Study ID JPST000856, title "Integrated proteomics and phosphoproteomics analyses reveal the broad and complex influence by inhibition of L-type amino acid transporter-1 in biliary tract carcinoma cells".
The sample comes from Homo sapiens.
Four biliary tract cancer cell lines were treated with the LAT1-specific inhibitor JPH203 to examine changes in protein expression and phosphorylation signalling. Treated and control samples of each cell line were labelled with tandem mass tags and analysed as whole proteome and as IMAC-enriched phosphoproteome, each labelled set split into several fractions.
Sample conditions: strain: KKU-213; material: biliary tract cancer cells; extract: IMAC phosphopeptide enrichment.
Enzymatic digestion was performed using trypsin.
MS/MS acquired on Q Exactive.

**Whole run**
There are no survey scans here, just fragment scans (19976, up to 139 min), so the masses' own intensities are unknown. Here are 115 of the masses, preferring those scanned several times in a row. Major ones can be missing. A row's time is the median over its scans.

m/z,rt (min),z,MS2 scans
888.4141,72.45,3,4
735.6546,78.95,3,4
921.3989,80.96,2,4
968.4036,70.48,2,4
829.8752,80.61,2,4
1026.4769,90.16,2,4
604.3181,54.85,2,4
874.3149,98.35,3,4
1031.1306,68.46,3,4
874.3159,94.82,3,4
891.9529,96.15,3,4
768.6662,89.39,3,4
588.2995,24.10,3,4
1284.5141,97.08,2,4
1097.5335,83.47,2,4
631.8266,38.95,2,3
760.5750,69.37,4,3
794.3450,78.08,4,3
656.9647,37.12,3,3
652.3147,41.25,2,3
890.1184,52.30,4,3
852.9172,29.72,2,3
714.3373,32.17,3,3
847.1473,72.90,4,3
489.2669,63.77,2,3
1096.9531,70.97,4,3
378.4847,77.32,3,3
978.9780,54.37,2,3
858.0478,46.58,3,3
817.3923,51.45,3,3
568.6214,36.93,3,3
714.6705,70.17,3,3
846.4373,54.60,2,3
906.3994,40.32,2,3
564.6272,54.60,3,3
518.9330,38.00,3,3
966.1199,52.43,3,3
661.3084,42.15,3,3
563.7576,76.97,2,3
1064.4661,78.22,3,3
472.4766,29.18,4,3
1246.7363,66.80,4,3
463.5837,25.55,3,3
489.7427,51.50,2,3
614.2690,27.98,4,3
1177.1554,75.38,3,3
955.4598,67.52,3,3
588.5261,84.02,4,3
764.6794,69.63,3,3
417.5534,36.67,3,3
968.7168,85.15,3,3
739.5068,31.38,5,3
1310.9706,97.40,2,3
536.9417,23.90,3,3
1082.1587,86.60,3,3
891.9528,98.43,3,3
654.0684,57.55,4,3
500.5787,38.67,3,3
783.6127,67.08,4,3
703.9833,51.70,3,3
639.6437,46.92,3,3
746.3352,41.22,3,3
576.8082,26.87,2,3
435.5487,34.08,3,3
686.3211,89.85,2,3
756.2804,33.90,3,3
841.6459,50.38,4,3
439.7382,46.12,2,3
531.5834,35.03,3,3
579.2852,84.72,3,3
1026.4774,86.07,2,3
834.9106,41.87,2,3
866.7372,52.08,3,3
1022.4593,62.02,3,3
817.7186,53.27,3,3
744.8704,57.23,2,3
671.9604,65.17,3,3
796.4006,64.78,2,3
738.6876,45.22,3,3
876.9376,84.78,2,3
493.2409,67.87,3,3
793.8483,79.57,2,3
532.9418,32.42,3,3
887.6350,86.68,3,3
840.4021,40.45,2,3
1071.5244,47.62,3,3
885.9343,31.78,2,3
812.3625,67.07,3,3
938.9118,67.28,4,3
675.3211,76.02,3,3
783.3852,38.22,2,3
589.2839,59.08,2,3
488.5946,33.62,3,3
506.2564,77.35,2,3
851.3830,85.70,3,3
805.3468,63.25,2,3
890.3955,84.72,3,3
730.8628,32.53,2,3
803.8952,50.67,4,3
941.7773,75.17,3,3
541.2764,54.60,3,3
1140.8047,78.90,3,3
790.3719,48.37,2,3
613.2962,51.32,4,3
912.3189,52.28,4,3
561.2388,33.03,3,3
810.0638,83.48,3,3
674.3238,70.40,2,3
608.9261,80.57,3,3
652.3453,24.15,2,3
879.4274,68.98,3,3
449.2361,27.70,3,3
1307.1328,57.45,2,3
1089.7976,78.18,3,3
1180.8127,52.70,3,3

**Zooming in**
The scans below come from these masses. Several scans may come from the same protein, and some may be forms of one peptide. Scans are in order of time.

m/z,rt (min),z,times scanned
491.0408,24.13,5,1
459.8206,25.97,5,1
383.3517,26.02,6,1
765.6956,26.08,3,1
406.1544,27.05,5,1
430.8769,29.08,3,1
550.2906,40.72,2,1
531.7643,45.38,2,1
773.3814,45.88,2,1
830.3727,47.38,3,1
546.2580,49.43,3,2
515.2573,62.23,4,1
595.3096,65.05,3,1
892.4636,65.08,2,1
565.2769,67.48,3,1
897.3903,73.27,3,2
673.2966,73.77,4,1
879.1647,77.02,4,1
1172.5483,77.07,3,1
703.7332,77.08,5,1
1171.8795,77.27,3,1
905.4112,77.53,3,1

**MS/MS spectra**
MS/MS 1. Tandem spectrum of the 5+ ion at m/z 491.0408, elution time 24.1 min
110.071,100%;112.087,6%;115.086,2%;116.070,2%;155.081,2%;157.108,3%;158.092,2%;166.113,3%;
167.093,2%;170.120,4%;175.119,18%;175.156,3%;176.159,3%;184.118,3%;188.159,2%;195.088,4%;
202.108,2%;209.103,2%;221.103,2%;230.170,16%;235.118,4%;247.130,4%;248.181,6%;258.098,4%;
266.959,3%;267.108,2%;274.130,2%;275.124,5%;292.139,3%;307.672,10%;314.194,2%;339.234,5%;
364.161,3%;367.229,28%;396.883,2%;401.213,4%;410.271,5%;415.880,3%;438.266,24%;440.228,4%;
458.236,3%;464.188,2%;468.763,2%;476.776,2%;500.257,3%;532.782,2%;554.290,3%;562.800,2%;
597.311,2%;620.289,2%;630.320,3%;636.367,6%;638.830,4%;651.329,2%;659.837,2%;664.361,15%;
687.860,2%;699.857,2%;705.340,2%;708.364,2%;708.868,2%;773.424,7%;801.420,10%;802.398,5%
Interpretation: (tmt)-HAPEHHPGHGDRLS(ph)PGERR
Probability correct: 99%
Runners-up: none
Assignments:
110.07 imm(H)
112.09 imm(R-NH3)
155.08 int PG
157.11 y1-H2O
158.09 y1-NH3
166.11 y2^2
167.09 int GH-CO
175.12 y1
184.12 b1^2
195.09 int GH
230.17 intact tag
235.12 int HP
247.13 int HH-CO
267.11 int EH
275.12 int HH
292.14 int HPG
307.67 y5^2
314.19 y2-NH3
339.23 a1
364.16 int PEH
367.23 b1
401.21 b5^2
410.27 a2
438.27 b2
440.23 int PGER
464.19 int PGHGD
476.78 y8-H3PO4^2
500.26 y4-NH3
562.80 y10-H3PO4^2
597.31 y5-NH3
620.29 int PGHGDR
636.37 a4
659.84 y12-H3PO4^2
664.36 b4
708.36 y13-H3PO4^2
708.87 y13-H3PO4^2 iso1
773.42 a5
801.42 b5

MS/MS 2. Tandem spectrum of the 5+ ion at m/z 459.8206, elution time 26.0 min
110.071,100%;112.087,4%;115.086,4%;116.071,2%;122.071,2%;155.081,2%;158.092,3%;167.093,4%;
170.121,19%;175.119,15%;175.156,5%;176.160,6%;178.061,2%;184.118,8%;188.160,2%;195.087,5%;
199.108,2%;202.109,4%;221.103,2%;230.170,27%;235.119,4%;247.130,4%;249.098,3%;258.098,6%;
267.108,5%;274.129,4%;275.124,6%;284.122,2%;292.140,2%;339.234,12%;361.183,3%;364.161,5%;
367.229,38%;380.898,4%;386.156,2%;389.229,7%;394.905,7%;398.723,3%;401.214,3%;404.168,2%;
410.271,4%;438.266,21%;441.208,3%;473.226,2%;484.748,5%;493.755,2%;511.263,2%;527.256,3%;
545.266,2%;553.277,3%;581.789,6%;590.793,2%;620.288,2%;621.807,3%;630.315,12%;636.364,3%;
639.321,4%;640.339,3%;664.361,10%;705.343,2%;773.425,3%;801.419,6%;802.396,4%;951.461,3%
Compared with scan 1, this peptide measures about 156.10 Da lighter. Shared peaks include that scan's b1, b1^2, b2, b4, b5, b5^2 and y1.
Interpretation: (tmt)-HAPEHHPGHGDRLS(ph)PGER
Probability correct: 99%
Runners-up: none
Assignments:
110.07 imm(H)
112.09 imm(R-NH3)
155.08 int PG
158.09 y1-NH3
167.09 int GH-CO
175.12 y1
184.12 b1^2
195.09 int GH
230.17 intact tag
235.12 int HP
247.13 int HH-CO
249.10 int EH-H2O
267.11 int EH
275.12 int HH
284.12 int PGE
292.14 int HPG
339.23 a1
361.18 y3
364.16 int PEH
367.23 b1
386.16 int EHH-H2O
398.72 y7-H3PO4^2
401.21 b5^2
404.17 int EHH
410.27 a2
438.27 b2
441.21 y4-NH3
484.75 y9-H3PO4^2
527.26 y5-H3PO4
553.28 y10-H3PO4^2
581.79 y11-H3PO4^2
620.29 int PGHGDR
630.32 y12-H3PO4^2
636.36 a4
640.34 y6-H3PO4
664.36 b4
773.43 a5
801.42 b5

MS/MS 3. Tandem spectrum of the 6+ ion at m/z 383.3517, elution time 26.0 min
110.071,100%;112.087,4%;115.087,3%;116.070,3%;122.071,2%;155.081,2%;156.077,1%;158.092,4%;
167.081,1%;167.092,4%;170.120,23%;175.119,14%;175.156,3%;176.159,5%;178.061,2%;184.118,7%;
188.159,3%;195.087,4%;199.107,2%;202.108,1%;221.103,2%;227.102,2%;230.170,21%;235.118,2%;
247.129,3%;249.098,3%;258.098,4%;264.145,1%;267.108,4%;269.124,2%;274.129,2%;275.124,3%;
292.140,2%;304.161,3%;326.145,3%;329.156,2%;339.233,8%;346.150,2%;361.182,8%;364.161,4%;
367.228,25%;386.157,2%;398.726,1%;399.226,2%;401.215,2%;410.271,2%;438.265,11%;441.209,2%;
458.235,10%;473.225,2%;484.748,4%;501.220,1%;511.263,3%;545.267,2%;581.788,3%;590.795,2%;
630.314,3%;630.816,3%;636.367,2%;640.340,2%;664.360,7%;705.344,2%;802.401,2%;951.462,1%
The same neutral mass as scan 2, at another charge and at about the same time. Recurring here: scan 2's b1, b1^2, b2, b4, b5^2, y1 and y3.
Interpretation: (tmt)-HAPEHHPGHGDRLS(ph)PGER
Probability correct: 99%
Runners-up: none
Assignments:
110.07 imm(H)
112.09 imm(R-NH3)
155.08 int PG
158.09 y1-NH3
167.09 int GH-CO
175.12 y1
184.12 b1^2
195.09 int GH
199.11 int PE-CO
227.10 int PE
230.17 intact tag
235.12 int HP
247.13 int HH-CO
249.10 int EH-H2O
267.11 int EH
275.12 int HH
292.14 int HPG
304.16 y2
329.16 int GDR
339.23 a1
346.15 int PEH-H2O
361.18 y3
364.16 int PEH
367.23 b1
398.73 y7-H3PO4^2
401.22 b5^2
410.27 a2
438.27 b2
441.21 y4-NH3
458.24 y4
484.75 y9-H3PO4^2
501.22 int PEHH
581.79 y11-H3PO4^2
630.31 y12-H3PO4^2
630.82 y12-H3PO4^2 iso1
636.37 a4
640.34 y6-H3PO4
664.36 b4

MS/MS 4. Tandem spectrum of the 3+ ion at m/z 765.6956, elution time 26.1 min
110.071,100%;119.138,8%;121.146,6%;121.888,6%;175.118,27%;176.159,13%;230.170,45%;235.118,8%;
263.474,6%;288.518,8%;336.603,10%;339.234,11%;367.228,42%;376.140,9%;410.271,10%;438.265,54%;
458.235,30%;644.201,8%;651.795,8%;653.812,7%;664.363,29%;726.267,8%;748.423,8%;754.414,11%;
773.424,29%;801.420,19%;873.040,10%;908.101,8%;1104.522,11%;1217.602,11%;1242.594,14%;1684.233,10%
Same neutral mass as scan 3, at another charge and at about the same time. Recurring here: scan 3's b1, b2, b4, y1 and y4.
Interpretation: (tmt)-HAPEHHPGHGDRLS(ph)PGER
Probability correct: 90%
Runners-up: none
Assignments:
110.07 imm(H)
175.12 y1
230.17 intact tag
235.12 int HP
339.23 a1
367.23 b1
410.27 a2
438.27 b2
458.24 y4
664.36 b4
773.42 a5
801.42 b5

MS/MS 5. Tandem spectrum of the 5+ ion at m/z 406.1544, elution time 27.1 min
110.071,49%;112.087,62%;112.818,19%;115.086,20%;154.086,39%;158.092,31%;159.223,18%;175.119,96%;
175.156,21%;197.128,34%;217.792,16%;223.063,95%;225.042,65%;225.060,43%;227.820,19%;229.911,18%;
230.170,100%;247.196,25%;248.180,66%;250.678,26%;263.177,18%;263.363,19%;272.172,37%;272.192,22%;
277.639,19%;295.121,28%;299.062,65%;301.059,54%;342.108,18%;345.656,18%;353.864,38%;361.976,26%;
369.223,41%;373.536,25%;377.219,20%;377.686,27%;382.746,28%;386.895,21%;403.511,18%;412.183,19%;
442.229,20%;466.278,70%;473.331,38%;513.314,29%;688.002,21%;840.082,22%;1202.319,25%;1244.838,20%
Interpretation: unassigned

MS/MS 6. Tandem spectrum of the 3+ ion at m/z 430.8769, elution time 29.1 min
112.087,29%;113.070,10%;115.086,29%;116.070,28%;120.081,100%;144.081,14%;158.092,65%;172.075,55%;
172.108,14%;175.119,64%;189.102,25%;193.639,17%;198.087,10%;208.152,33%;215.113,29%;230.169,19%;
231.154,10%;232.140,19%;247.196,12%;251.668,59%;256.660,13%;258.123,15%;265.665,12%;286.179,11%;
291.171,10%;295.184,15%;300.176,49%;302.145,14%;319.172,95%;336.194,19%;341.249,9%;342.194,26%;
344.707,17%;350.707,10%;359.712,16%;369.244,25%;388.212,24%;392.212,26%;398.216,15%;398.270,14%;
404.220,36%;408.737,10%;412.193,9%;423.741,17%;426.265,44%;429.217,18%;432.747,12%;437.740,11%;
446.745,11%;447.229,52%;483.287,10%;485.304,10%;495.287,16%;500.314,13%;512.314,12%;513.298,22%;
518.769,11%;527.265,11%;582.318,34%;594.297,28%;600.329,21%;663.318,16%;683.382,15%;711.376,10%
Interpretation: (tmt)-RGSS(ph)FQSGR
Probability correct: 90%
Runners-up: (tmt)-RGS(ph)SFQSGR [10%]
The peaks do not settle the modification site.
Assignments, assuming the first:
112.09 imm(R-NH3)
120.08 imm(F)
158.09 y1-NH3
175.12 y1
193.64 b1^2
215.11 y2-NH3
230.17 intact tag
232.14 y2
256.66 b3-H2O^2
265.67 b3^2
300.18 b4-H3PO4^2
302.15 y3-NH3
319.17 y3
398.22 precursor-H3PO4^3
426.27 b2-NH3
429.22 y4-H2O
437.74 b6-H3PO4^2
447.23 y4
512.31 b3-H2O
513.30 b3-NH3
594.30 y5
663.32 y6-H3PO4

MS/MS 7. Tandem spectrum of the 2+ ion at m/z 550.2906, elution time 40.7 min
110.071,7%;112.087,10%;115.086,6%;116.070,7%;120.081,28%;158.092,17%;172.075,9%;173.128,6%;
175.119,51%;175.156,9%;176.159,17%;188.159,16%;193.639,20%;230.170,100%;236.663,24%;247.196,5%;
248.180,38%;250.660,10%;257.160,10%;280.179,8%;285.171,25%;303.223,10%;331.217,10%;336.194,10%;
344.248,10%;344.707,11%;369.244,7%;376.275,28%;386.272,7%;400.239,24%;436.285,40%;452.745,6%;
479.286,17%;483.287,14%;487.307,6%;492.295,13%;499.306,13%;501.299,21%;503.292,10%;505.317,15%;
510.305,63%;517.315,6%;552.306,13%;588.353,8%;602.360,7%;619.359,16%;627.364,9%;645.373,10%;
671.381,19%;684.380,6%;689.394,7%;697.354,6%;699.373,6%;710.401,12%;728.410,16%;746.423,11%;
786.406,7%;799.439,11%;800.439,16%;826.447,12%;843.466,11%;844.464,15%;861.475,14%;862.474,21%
Interpretation: (tmt)-TS(ph)VAGTVR
Probability correct: 95%
Runners-up: none
Assignments:
112.09 imm(R-NH3)
158.09 y1-NH3
175.12 y1
230.17 intact tag
257.16 y2-NH3
303.22 a1
331.22 b1
336.19 y7-H3PO4^2
400.24 b2-H3PO4
499.31 b3-H3PO4
501.30 precursor-H3PO4^2
503.29 y5
602.36 y6
627.36 b5-H3PO4
671.38 y7-H3PO4
728.41 b6-H3PO4

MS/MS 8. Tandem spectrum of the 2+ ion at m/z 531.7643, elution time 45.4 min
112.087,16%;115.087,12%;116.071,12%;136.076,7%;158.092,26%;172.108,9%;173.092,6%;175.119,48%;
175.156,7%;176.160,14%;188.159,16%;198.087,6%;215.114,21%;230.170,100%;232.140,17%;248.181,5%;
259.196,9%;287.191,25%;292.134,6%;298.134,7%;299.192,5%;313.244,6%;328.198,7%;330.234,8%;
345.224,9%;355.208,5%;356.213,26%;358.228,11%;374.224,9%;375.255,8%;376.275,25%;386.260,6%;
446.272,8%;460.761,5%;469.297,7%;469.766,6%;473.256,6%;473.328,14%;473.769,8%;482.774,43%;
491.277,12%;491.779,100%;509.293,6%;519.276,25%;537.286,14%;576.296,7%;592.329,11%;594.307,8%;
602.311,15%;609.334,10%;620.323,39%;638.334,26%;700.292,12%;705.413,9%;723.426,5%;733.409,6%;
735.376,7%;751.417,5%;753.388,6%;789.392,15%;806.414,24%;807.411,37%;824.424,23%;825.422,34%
Interpretation: (tmt)-GS(ph)YTIGR
Probability correct: 98%
Runners-up: none
Assignments:
112.09 imm(R-NH3)
136.08 imm(Y)
158.09 y1-NH3
175.12 y1
215.11 y2-NH3
230.17 intact tag
232.14 y2
259.20 a1
287.19 b1
328.20 y3-NH3
345.22 y3
356.21 b2-H3PO4
446.27 y4
482.77 precursor-H3PO4^2
519.28 b3-H3PO4
609.33 y5
620.32 b4-H3PO4
700.29 b4-H2O
733.41 b5-H3PO4

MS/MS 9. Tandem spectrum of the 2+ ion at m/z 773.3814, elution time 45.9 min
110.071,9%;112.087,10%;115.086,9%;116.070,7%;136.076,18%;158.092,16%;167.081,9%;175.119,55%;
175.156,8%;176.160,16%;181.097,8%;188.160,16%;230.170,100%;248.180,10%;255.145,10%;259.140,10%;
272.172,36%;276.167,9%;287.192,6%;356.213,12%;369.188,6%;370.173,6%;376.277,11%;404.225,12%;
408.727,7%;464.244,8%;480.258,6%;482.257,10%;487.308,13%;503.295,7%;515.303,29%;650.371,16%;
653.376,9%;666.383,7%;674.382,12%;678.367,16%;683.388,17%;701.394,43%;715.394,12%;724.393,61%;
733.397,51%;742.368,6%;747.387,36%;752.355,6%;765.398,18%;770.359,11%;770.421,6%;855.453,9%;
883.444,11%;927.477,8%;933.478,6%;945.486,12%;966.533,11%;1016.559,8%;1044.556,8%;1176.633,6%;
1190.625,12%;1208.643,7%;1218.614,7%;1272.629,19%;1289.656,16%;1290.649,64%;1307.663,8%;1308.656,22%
Interpretation: (tmt)-HDSGGSLPLT(ph)PR
Probability correct: 85%
Runners-up: anything else [15%]
Assignments:
110.07 imm(H)
112.09 imm(R-NH3)
158.09 y1-NH3
175.12 y1
230.17 intact tag
255.15 y2-NH3
272.17 y2
464.24 b2-H2O
482.26 b2
724.39 precursor-H3PO4^2
742.37 a6
752.36 b6-H2O
770.36 b6
855.45 a7
883.44 b7
966.53 y10-H3PO4

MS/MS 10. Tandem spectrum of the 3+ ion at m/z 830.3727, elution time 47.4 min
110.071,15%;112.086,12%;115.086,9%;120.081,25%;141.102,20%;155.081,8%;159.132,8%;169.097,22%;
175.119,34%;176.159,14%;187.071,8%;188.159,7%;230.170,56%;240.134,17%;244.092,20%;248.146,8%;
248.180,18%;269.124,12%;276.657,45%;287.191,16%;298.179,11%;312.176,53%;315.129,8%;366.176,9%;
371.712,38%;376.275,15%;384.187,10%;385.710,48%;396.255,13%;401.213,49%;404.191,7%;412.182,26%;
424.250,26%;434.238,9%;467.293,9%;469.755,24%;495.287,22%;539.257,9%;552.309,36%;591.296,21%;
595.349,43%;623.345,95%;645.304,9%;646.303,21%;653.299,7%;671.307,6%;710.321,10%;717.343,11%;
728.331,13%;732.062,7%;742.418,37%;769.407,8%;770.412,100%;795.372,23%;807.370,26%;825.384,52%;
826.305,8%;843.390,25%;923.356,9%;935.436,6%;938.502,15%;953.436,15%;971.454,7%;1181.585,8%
Interpretation: (tmt)-GHAGAFPAAGDAGEGAPGGGSS(ph)PER
Probability correct: 85%
Runners-up: (tmt)-GHAGAFPAAGDAGEGAPGGGS(ph)SPER [15%]
The peaks do not settle the modification site.
Assignments, assuming the first:
110.07 imm(H)
112.09 imm(R-NH3)
120.08 imm(F)
141.10 int PA-CO
155.08 int PG
169.10 int PA
175.12 y1
187.07 int DA
230.17 intact tag
240.13 int PAA
244.09 int AGD
248.15 b3^2
269.12 int PGGG
276.66 b4^2
287.19 b1
312.18 b5^2
315.13 int AAGD
384.19 y3-NH3
385.71 b6^2
396.26 a2
401.21 y3
412.18 int PAAGD
424.25 b2
434.24 b7^2
467.29 a3
469.76 b8^2
495.29 b3
552.31 b4
591.30 b11^2
595.35 a5
623.35 b5
671.31 y7-H3PO4
728.33 y8-H3PO4
742.42 a6
770.41 b6
825.38 y9-H3PO4
826.31 y8
923.36 y9
938.50 b8
953.44 y11-H3PO4
1181.59 b11

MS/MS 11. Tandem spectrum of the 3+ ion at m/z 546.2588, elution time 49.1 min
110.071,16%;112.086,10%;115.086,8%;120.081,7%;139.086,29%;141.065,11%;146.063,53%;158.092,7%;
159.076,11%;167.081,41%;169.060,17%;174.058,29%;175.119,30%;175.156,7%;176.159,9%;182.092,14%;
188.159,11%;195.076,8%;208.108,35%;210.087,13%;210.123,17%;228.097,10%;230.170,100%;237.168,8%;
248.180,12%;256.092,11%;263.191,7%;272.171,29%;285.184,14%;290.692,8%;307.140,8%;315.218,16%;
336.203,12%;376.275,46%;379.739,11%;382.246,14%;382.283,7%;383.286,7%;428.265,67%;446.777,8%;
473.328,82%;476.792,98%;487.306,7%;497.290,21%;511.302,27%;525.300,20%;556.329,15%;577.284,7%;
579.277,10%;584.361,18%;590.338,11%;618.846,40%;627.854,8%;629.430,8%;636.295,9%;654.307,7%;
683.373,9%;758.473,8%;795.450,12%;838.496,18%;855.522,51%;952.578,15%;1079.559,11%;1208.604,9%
Interpretation: (ac)-MEGSAS(ph)PPEK(tmt)PR
Probability correct: 95%
Runners-up: none
Assignments:
112.09 imm(R-NH3)
141.07 int SA-H2O
146.06 a1
158.09 y1-NH3
159.08 int SA
174.06 b1
175.12 y1
230.17 intact tag
272.17 y2
315.22 y3^2
379.74 y4^2
428.27 y5^2
476.79 y6^2
487.31 int EK(tmt)
511.30 y7-H3PO4^2
584.36 int PEK(tmt)
590.34 y9-H3PO4^2
618.85 y10-H3PO4^2
629.43 y3
683.37 y11-H3PO4^2
758.47 y4
838.50 y5-NH3
855.52 y5
952.58 y6

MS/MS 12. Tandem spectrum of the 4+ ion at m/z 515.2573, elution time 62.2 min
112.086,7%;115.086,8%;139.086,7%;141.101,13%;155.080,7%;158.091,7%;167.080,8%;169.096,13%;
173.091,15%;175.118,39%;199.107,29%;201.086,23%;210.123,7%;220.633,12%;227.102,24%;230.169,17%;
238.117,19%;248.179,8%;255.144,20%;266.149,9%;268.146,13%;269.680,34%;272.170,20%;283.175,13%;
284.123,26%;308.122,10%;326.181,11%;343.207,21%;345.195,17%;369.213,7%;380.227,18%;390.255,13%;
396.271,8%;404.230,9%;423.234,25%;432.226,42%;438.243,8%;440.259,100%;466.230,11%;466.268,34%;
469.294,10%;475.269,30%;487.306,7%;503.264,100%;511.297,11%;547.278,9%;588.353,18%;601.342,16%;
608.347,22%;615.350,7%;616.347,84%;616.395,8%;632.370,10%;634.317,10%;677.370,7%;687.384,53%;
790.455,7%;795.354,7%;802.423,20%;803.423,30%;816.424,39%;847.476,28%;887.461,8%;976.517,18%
Interpretation: (tmt)-DSALAEAPEGLS(ph)PAPPAR
Probability correct: 98%
Runners-up: none
Assignments:
112.09 imm(R-NH3)
141.10 int AP-CO
158.09 y1-NH3
169.10 int AP
173.09 int AE-CO
175.12 y1
199.11 int PE-CO
201.09 int AE
220.63 y4^2
227.10 int PE
230.17 intact tag
266.15 int PAP
284.12 int PEG
326.18 y3-NH3
343.21 y3
345.20 b1
404.23 a2
423.23 y4-NH3
432.23 b2
440.26 y4
475.27 a3
503.26 b3
511.30 y5
588.35 a4
608.35 y6
616.35 b4
677.37 y7-H3PO4
687.38 b5
790.46 y8-H3PO4
816.42 b6
847.48 y9-H3PO4
887.46 b7
976.52 y10-H3PO4

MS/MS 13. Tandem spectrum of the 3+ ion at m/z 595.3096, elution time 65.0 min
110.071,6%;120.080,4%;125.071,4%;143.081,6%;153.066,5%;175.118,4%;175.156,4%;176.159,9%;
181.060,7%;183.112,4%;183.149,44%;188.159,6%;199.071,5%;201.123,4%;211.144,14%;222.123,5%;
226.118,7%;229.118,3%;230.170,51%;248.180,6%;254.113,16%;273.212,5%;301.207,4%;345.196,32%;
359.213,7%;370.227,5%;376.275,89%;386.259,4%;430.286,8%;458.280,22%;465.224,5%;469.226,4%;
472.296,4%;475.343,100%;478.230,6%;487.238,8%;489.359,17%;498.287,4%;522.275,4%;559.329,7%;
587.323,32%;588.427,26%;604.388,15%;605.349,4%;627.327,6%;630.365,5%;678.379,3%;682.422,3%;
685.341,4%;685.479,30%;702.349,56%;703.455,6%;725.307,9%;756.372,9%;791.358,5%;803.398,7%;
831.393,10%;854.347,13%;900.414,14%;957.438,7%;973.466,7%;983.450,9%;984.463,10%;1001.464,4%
Interpretation: (tmt)-DLEDES(ph)TPIVK(tmt)
Probability correct: 50%
Runners-up: (tmt)-DLEDEST(ph)PIVK(tmt) [50%]
The peaks do not settle the modification site.
Assignments, assuming the first:
183.15 int PI-CO
211.14 int PI
230.17 intact tag
345.20 b1
376.28 y1
430.29 a2
458.28 b2
475.34 y2
559.33 a3
587.32 b3
588.43 y3
685.48 y4
702.35 b4
803.40 a5
831.39 b5
900.41 b6-H3PO4
1001.46 b7-H3PO4

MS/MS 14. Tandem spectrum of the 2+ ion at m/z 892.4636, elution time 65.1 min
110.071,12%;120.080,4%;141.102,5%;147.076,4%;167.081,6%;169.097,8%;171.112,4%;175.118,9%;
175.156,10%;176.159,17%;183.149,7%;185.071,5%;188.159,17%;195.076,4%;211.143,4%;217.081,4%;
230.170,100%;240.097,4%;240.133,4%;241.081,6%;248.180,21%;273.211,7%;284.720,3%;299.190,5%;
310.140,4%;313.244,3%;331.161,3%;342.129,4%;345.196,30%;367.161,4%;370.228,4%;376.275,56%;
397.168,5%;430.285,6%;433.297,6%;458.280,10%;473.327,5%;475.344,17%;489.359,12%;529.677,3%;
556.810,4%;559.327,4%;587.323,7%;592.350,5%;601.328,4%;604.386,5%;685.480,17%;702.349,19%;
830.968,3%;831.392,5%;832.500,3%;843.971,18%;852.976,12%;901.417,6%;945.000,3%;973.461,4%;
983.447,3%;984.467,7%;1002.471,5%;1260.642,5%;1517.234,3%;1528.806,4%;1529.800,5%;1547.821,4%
Interpretation: (tmt)-DLEDEST(ph)PIVK(tmt)
Probability correct: 75%
Runners-up: (tmt)-DLEDES(ph)TPIVK(tmt) [25%]
The peaks do not settle the modification site.
Assignments, assuming the first:
230.17 intact tag
345.20 b1
376.28 y1
430.29 a2
458.28 b2
475.34 y2
559.33 a3
587.32 b3
685.48 y4
702.35 b4
831.39 b5

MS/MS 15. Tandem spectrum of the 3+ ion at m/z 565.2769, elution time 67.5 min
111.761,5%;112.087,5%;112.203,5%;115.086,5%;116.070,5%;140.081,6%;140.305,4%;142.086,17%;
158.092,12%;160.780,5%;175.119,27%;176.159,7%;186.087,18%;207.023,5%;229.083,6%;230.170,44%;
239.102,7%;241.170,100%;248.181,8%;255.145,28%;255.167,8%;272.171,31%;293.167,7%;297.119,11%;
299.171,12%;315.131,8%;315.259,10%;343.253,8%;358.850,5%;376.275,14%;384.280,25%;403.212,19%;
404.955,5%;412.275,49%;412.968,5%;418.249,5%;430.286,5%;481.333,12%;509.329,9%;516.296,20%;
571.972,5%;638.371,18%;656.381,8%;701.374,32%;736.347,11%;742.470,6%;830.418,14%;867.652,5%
Interpretation: (tmt)-LS(ph)PEQEGQLMPR
Probability correct: 99%
Runners-up: none
Assignments:
112.09 imm(R-NH3)
158.09 y1-NH3
175.12 y1
186.09 int GQ
230.17 intact tag
255.15 y2-NH3
272.17 y2
297.12 int QEG-H2O
299.17 int GQL
315.13 int QEG
315.26 a1
343.25 b1
403.21 y3
412.28 b2-H3PO4
509.33 b3-H3PO4
516.30 y4
638.37 b4-H3PO4
701.37 y6
736.35 b4
830.42 y7

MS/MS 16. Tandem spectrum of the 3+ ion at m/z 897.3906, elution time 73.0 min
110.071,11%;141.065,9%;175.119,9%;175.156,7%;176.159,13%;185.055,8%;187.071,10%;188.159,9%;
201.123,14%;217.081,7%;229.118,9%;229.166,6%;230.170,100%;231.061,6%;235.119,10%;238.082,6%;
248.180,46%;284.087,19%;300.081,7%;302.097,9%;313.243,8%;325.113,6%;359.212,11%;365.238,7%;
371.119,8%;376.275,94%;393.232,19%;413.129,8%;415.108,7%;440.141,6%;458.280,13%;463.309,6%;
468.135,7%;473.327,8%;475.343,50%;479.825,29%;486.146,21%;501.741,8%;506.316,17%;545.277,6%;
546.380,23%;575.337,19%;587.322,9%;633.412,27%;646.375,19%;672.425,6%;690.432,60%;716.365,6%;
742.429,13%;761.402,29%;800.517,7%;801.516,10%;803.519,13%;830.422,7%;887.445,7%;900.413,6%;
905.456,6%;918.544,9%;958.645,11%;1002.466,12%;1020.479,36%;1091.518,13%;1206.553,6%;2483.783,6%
Interpretation: (tmt)-YLS(ph)ADSGDADDS(ph)DADLGSAVK(tmt)
Probability correct: 98%
Runners-up: none
Assignments:
187.07 int AD
201.12 int DL-CO
229.12 int DL
230.17 intact tag
231.06 int DD
302.10 int DAD
365.24 a1
376.28 y1
393.23 b1
475.34 y2
506.32 b2
546.38 y3
575.34 b3-H3PO4
587.32 y10-H3PO4^2
633.41 y4
646.38 b4-H3PO4
672.43 y5-H2O
690.43 y5
761.40 b5-H3PO4
803.52 y6
905.46 b7-H3PO4
918.54 y7
1020.48 b8-H3PO4
1091.52 b9-H3PO4
1206.55 b10-H3PO4

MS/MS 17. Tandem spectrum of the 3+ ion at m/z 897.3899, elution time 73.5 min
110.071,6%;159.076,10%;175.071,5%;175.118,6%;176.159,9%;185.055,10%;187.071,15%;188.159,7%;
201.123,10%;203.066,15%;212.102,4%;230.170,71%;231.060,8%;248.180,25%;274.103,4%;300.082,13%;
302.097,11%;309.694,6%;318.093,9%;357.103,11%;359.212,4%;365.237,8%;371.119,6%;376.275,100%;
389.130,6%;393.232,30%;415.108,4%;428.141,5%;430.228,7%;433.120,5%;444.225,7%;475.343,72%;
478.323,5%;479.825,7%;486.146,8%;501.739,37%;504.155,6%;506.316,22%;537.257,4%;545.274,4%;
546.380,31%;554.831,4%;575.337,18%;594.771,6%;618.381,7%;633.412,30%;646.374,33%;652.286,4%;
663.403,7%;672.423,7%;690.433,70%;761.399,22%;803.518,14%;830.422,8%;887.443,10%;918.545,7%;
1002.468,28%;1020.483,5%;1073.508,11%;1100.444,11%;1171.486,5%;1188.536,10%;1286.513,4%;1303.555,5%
Same precursor as scan 16. A modification may sit on another residue here, which would move the fragments between the two sites. The peaks in common include that scan's b2, y1, y2, y3, y4, y5, y6 and y7.
Interpretation: (tmt)-YLS(ph)ADS(ph)GDADDSDADLGSAVK(tmt)
Probability correct: 95%
Runners-up: none
Assignments:
159.08 int SA
175.07 int DS-CO
185.06 int DS-H2O
187.07 int AD
203.07 int DS
230.17 intact tag
231.06 int DD
274.10 int SDA
300.08 int DDS-H2O
302.10 int DAD
318.09 int DDS
365.24 a1
376.28 y1
389.13 int ADDS
393.23 b1
433.12 int DDSD
475.34 y2
478.32 a2
506.32 b2
546.38 y3
575.34 b3-H3PO4
633.41 y4
646.37 b4-H3PO4
672.42 y5-H2O
690.43 y5
761.40 b5-H3PO4
803.52 y6
918.55 y7
1100.44 b8-H3PO4
1171.49 b9-H3PO4
1286.51 b10-H3PO4

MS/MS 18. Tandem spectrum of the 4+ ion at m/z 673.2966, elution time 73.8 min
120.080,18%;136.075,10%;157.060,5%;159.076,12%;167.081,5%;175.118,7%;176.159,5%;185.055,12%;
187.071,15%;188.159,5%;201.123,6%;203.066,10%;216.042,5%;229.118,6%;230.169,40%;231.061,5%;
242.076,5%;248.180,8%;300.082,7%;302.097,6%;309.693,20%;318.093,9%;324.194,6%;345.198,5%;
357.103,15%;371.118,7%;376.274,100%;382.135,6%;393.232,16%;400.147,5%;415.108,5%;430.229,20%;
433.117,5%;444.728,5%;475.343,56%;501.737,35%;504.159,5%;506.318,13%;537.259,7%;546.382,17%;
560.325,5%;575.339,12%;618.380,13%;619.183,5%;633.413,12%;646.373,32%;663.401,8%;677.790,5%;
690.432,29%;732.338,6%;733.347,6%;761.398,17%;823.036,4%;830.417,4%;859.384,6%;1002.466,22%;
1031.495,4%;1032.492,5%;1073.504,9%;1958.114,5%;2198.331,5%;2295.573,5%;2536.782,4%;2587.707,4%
Same neutral mass as scan 16, in a different charge state. A modification may sit on another residue here, which would move the fragments between the two sites. Recurring here: scan 16's b1, b2, y1, y2, y3, y4 and y5.
Interpretation: (tmt)-YLS(ph)ADS(ph)GDADDSDADLGSAVK(tmt)
Probability correct: 60%
Runners-up: (tmt)-YLS(ph)ADSGDADDS(ph)DADLGSAVK(tmt) [40%]
The peaks do not settle the modification site.
Assignments, assuming the first:
136.08 imm(Y)
159.08 int SA
185.06 int DS-H2O
187.07 int AD
201.12 int DL-CO
203.07 int DS
229.12 int DL
230.17 intact tag
231.06 int DD
300.08 int DDS-H2O
302.10 int DAD
318.09 int DDS
376.27 y1
393.23 b1
433.12 int DDSD
475.34 y2
506.32 b2
546.38 y3
575.34 b3-H3PO4
633.41 y4
646.37 b4-H3PO4
690.43 y5
761.40 b5-H3PO4
859.38 b5

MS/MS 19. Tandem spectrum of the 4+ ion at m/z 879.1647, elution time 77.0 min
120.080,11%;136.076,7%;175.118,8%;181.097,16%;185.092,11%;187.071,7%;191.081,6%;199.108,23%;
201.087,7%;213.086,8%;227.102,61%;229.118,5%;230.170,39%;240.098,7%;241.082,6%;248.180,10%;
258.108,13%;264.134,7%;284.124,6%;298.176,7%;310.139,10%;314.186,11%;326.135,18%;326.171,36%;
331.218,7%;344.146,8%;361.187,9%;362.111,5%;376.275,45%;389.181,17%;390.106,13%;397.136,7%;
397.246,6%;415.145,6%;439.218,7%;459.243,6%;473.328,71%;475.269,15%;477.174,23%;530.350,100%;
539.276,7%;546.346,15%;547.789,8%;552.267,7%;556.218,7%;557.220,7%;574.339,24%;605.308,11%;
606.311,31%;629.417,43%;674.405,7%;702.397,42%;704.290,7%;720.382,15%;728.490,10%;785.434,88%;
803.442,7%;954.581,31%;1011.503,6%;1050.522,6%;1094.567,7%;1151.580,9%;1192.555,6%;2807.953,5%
Interpretation: (tmt)-TGSVQT(ph)PPDLES(ph)SEEVDAAEGAPEVVGPK(tmt)
Probability correct: 45%
Runners-up: (tmt)-TGSVQT(ph)PPDLESS(ph)EEVDAAEGAPEVVGPK(tmt) [40%]
The peaks do not settle the modification site.
Assignments, assuming the first:
185.09 int PD-CO
187.07 int DA
199.11 int PE-CO
201.09 int AE
213.09 int PD
227.10 int PE
229.12 int DL
230.17 intact tag
258.11 int DAA
310.14 int PPD
326.14 int EVD-H2O
326.17 int PDL
331.22 b1
344.15 int EVD
376.28 y1
473.33 y2
475.27 b3
530.35 y3
546.35 a4
552.27 int PPDLE
574.34 b4
629.42 y4
674.41 a5
702.40 b5
728.49 y5
785.43 b6-H3PO4
954.58 y7
1094.57 b9-H3PO4
1192.56 b9

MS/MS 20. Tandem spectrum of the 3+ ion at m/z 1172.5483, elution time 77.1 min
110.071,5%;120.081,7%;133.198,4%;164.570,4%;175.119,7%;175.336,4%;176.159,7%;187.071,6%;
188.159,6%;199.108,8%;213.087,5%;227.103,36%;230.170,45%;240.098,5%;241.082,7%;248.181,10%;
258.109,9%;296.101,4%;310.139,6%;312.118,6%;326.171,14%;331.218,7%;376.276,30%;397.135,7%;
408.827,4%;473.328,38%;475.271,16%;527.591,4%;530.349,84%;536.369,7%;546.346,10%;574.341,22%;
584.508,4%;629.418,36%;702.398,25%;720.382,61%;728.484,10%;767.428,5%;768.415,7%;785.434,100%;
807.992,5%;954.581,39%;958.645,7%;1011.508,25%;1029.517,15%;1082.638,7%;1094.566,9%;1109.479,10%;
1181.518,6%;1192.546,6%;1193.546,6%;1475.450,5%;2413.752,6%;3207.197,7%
Interpretation: (tmt)-TGSVQT(ph)PPDLES(ph)SEEVDAAEGAPEVVGPK(tmt) picked at isotope +2
Probability correct: 50%
Runners-up: (tmt)-TGSVQT(ph)PPDLESS(ph)EEVDAAEGAPEVVGPK(tmt) picked at isotope +2 [40%]
The peaks do not settle the modification site.
Assignments, assuming the first:
187.07 int DA
199.11 int PE-CO
213.09 int PD
227.10 int PE
230.17 intact tag
258.11 int DAA
310.14 int PPD
326.17 int PDL
331.22 b1
376.28 y1
473.33 y2
475.27 b3
530.35 y3
546.35 a4
574.34 b4
629.42 y4
702.40 b5
728.48 y5
785.43 b6-H3PO4
954.58 y7
1082.64 y9
1094.57 b9-H3PO4
1192.55 b9
1193.55 b9 iso1

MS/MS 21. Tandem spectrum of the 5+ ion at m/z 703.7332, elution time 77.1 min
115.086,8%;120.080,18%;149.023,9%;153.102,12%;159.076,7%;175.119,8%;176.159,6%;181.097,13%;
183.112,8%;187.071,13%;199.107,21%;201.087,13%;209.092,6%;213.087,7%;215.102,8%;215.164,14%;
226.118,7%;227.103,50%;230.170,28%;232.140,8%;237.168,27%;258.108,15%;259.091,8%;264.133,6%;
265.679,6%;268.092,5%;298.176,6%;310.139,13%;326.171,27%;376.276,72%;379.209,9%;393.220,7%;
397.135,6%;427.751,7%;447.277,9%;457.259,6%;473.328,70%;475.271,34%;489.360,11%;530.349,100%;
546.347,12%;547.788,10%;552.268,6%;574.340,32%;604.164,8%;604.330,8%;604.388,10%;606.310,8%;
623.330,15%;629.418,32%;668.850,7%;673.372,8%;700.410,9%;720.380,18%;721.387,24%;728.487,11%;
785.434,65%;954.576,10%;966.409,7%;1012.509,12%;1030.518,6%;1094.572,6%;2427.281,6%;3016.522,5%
Interpretation: (tmt)-TGSVQT(ph)PPDLESS(ph)EEVDAAEGAPEVVGPK(tmt) picked at isotope +1
Probability correct: 45%
Runners-up: (tmt)-TGSVQT(ph)PPDLES(ph)SEEVDAAEGAPEVVGPK(tmt) picked at isotope +1 [40%]
The peaks do not settle the modification site.
Assignments, assuming the first:
159.08 int DA-CO
187.07 int DA
199.11 int PE-CO
201.09 int AE
209.09 int PE-H2O
213.09 int PD
215.10 int VD
226.12 int GAP
227.10 int PE
230.17 intact tag
237.17 y2^2
258.11 int DAA
259.09 int EE
265.68 y3^2
310.14 int PPD
326.17 int PDL
376.28 y1
447.28 a3
457.26 b3-H2O
473.33 y2
475.27 b3
530.35 y3
546.35 a4
552.27 int PPDLE
574.34 b4
629.42 y4
728.49 y5
785.43 b6-H3PO4
954.58 y7
1094.57 b9-H3PO4

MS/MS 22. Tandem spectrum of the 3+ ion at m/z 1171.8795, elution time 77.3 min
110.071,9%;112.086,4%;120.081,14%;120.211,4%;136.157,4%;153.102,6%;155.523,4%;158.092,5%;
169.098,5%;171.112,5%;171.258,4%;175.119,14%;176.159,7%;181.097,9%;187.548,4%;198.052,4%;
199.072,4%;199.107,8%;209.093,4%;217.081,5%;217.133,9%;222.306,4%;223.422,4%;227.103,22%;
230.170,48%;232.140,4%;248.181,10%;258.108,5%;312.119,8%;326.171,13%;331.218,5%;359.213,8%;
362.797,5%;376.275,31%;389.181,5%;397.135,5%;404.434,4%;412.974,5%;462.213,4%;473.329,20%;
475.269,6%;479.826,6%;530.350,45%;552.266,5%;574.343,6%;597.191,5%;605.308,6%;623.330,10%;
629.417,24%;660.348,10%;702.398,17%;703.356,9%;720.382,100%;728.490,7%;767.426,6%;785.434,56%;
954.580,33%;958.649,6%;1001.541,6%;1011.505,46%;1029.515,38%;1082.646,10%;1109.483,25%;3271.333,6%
Interpretation: (tmt)-TGSVQT(ph)PPDLES(ph)SEEVDAAEGAPEVVGPK(tmt)
Probability correct: 50%
Runners-up: (tmt)-TGSVQT(ph)PPDLESS(ph)EEVDAAEGAPEVVGPK(tmt) [40%]
The peaks do not settle the modification site.
Assignments, assuming the first:
230.17 intact tag
258.11 int DAA
326.17 int PDL
331.22 b1
376.28 y1
473.33 y2
475.27 b3
530.35 y3
552.27 int PPDLE
574.34 b4
629.42 y4
702.40 b5
728.49 y5
785.43 b6-H3PO4
954.58 y7
1082.65 y9

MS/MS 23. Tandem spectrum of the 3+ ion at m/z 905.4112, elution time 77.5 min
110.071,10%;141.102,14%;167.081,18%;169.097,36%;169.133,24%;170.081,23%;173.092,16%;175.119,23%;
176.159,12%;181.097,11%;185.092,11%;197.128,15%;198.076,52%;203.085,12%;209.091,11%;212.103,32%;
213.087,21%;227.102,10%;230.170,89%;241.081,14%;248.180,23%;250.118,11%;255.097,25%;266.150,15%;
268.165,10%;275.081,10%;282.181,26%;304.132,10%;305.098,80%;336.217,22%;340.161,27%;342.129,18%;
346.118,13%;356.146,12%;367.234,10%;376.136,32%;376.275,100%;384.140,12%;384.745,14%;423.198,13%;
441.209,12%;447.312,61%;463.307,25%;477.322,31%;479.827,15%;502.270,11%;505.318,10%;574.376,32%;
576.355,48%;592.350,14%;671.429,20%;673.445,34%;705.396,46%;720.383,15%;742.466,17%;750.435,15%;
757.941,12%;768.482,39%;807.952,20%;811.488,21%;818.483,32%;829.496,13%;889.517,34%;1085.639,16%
Interpretation: (ac)-MMATPNQTAC(cam)NAES(ph)PVALEEAK(tmt)
Probability correct: 60%
Runners-up: (ac)-MMAT(ph)PNQTAC(cam)NAESPVALEEAK(tmt) [20%]; (ac)-MMATPNQT(ph)AC(cam)NAESPVALEEAK(tmt) [10%]
The peaks do not settle the modification site.
Assignments, assuming the first:
230.17 intact tag
268.17 int PVA
304.13 int MAT
305.10 b2
340.16 int PNQ
346.12 int AC(cam)N
376.14 b3
376.28 y1
441.21 int TPNQ
447.31 y2
576.36 y3
705.40 y4
818.48 y5
889.52 y6
1085.64 y8

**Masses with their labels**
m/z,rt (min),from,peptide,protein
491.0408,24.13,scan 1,(tmt)-HAPEHHPGHGDRLS(ph)PGERR,USP42
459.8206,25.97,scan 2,(tmt)-HAPEHHPGHGDRLS(ph)PGER,USP42
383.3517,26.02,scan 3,(tmt)-HAPEHHPGHGDRLS(ph)PGER,USP42
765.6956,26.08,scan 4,(tmt)-HAPEHHPGHGDRLS(ph)PGER,USP42
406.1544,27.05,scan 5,no label,-
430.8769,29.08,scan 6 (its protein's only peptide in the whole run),(tmt)-RGSS(ph)FQSGR (site uncertain),EXOC2 (rests on one peptide)
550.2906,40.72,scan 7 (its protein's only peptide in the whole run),(tmt)-TS(ph)VAGTVR,SIRT1 (rests on one peptide)
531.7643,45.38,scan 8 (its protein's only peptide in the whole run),(tmt)-GS(ph)YTIGR,KCTD12 (rests on one peptide)
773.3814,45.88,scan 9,(tmt)-HDSGGSLPLT(ph)PR,HEXIM2
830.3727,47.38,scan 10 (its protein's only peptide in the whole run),(tmt)-GHAGAFPAAGDAGEGAPGGGSS(ph)PER (site uncertain),PROSER2 (rests on one peptide)
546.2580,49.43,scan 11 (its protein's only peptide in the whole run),(ac)-MEGSAS(ph)PPEK(tmt)PR,SLC46A1 (rests on one peptide)
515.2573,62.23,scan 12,(tmt)-DSALAEAPEGLS(ph)PAPPAR,USP42
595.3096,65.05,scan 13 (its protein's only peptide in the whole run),(tmt)-DLEDES(ph)TPIVK(tmt) (site uncertain),ATP13A1 (rests on one peptide)
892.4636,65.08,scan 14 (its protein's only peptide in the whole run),(tmt)-DLEDEST(ph)PIVK(tmt) (site uncertain),ATP13A1 (rests on one peptide)
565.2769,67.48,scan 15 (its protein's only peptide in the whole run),(tmt)-LS(ph)PEQEGQLMPR,INTS1 (rests on one peptide)
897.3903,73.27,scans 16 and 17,(tmt)-YLS(ph)ADSGDADDS(ph)DADLGSAVK(tmt),TTF1
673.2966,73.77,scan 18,(tmt)-YLS(ph)ADS(ph)GDADDSDADLGSAVK(tmt) (site uncertain),TTF1
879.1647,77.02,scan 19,(tmt)-TGSVQT(ph)PPDLES(ph)SEEVDAAEGAPEVVGPK(tmt) (site uncertain),ITPRID2
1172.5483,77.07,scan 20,(tmt)-TGSVQT(ph)PPDLES(ph)SEEVDAAEGAPEVVGPK(tmt) picked at isotope +2 (site uncertain),ITPRID2
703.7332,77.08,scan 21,(tmt)-TGSVQT(ph)PPDLESS(ph)EEVDAAEGAPEVVGPK(tmt) picked at isotope +1 (site uncertain),ITPRID2
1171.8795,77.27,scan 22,(tmt)-TGSVQT(ph)PPDLES(ph)SEEVDAAEGAPEVVGPK(tmt) (site uncertain),ITPRID2
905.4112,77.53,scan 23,(ac)-MMATPNQTAC(cam)NAES(ph)PVALEEAK(tmt) (site uncertain),HEXIM2

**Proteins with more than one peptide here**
- Scans 1, 2, 3, 4 and 12: 3 peptides of Ubiquitin carboxyl-terminal hydrolase 42 (USP42, Q9H9J4). These scans cover residues 845-862 and 994-1012 of its 1324 residues.
- Scans 9 and 23: 2 peptides of Protein HEXIM2 (HEXIM2, Q96MH2). These scans cover residues 1-22 and 37-48 of its 286 residues.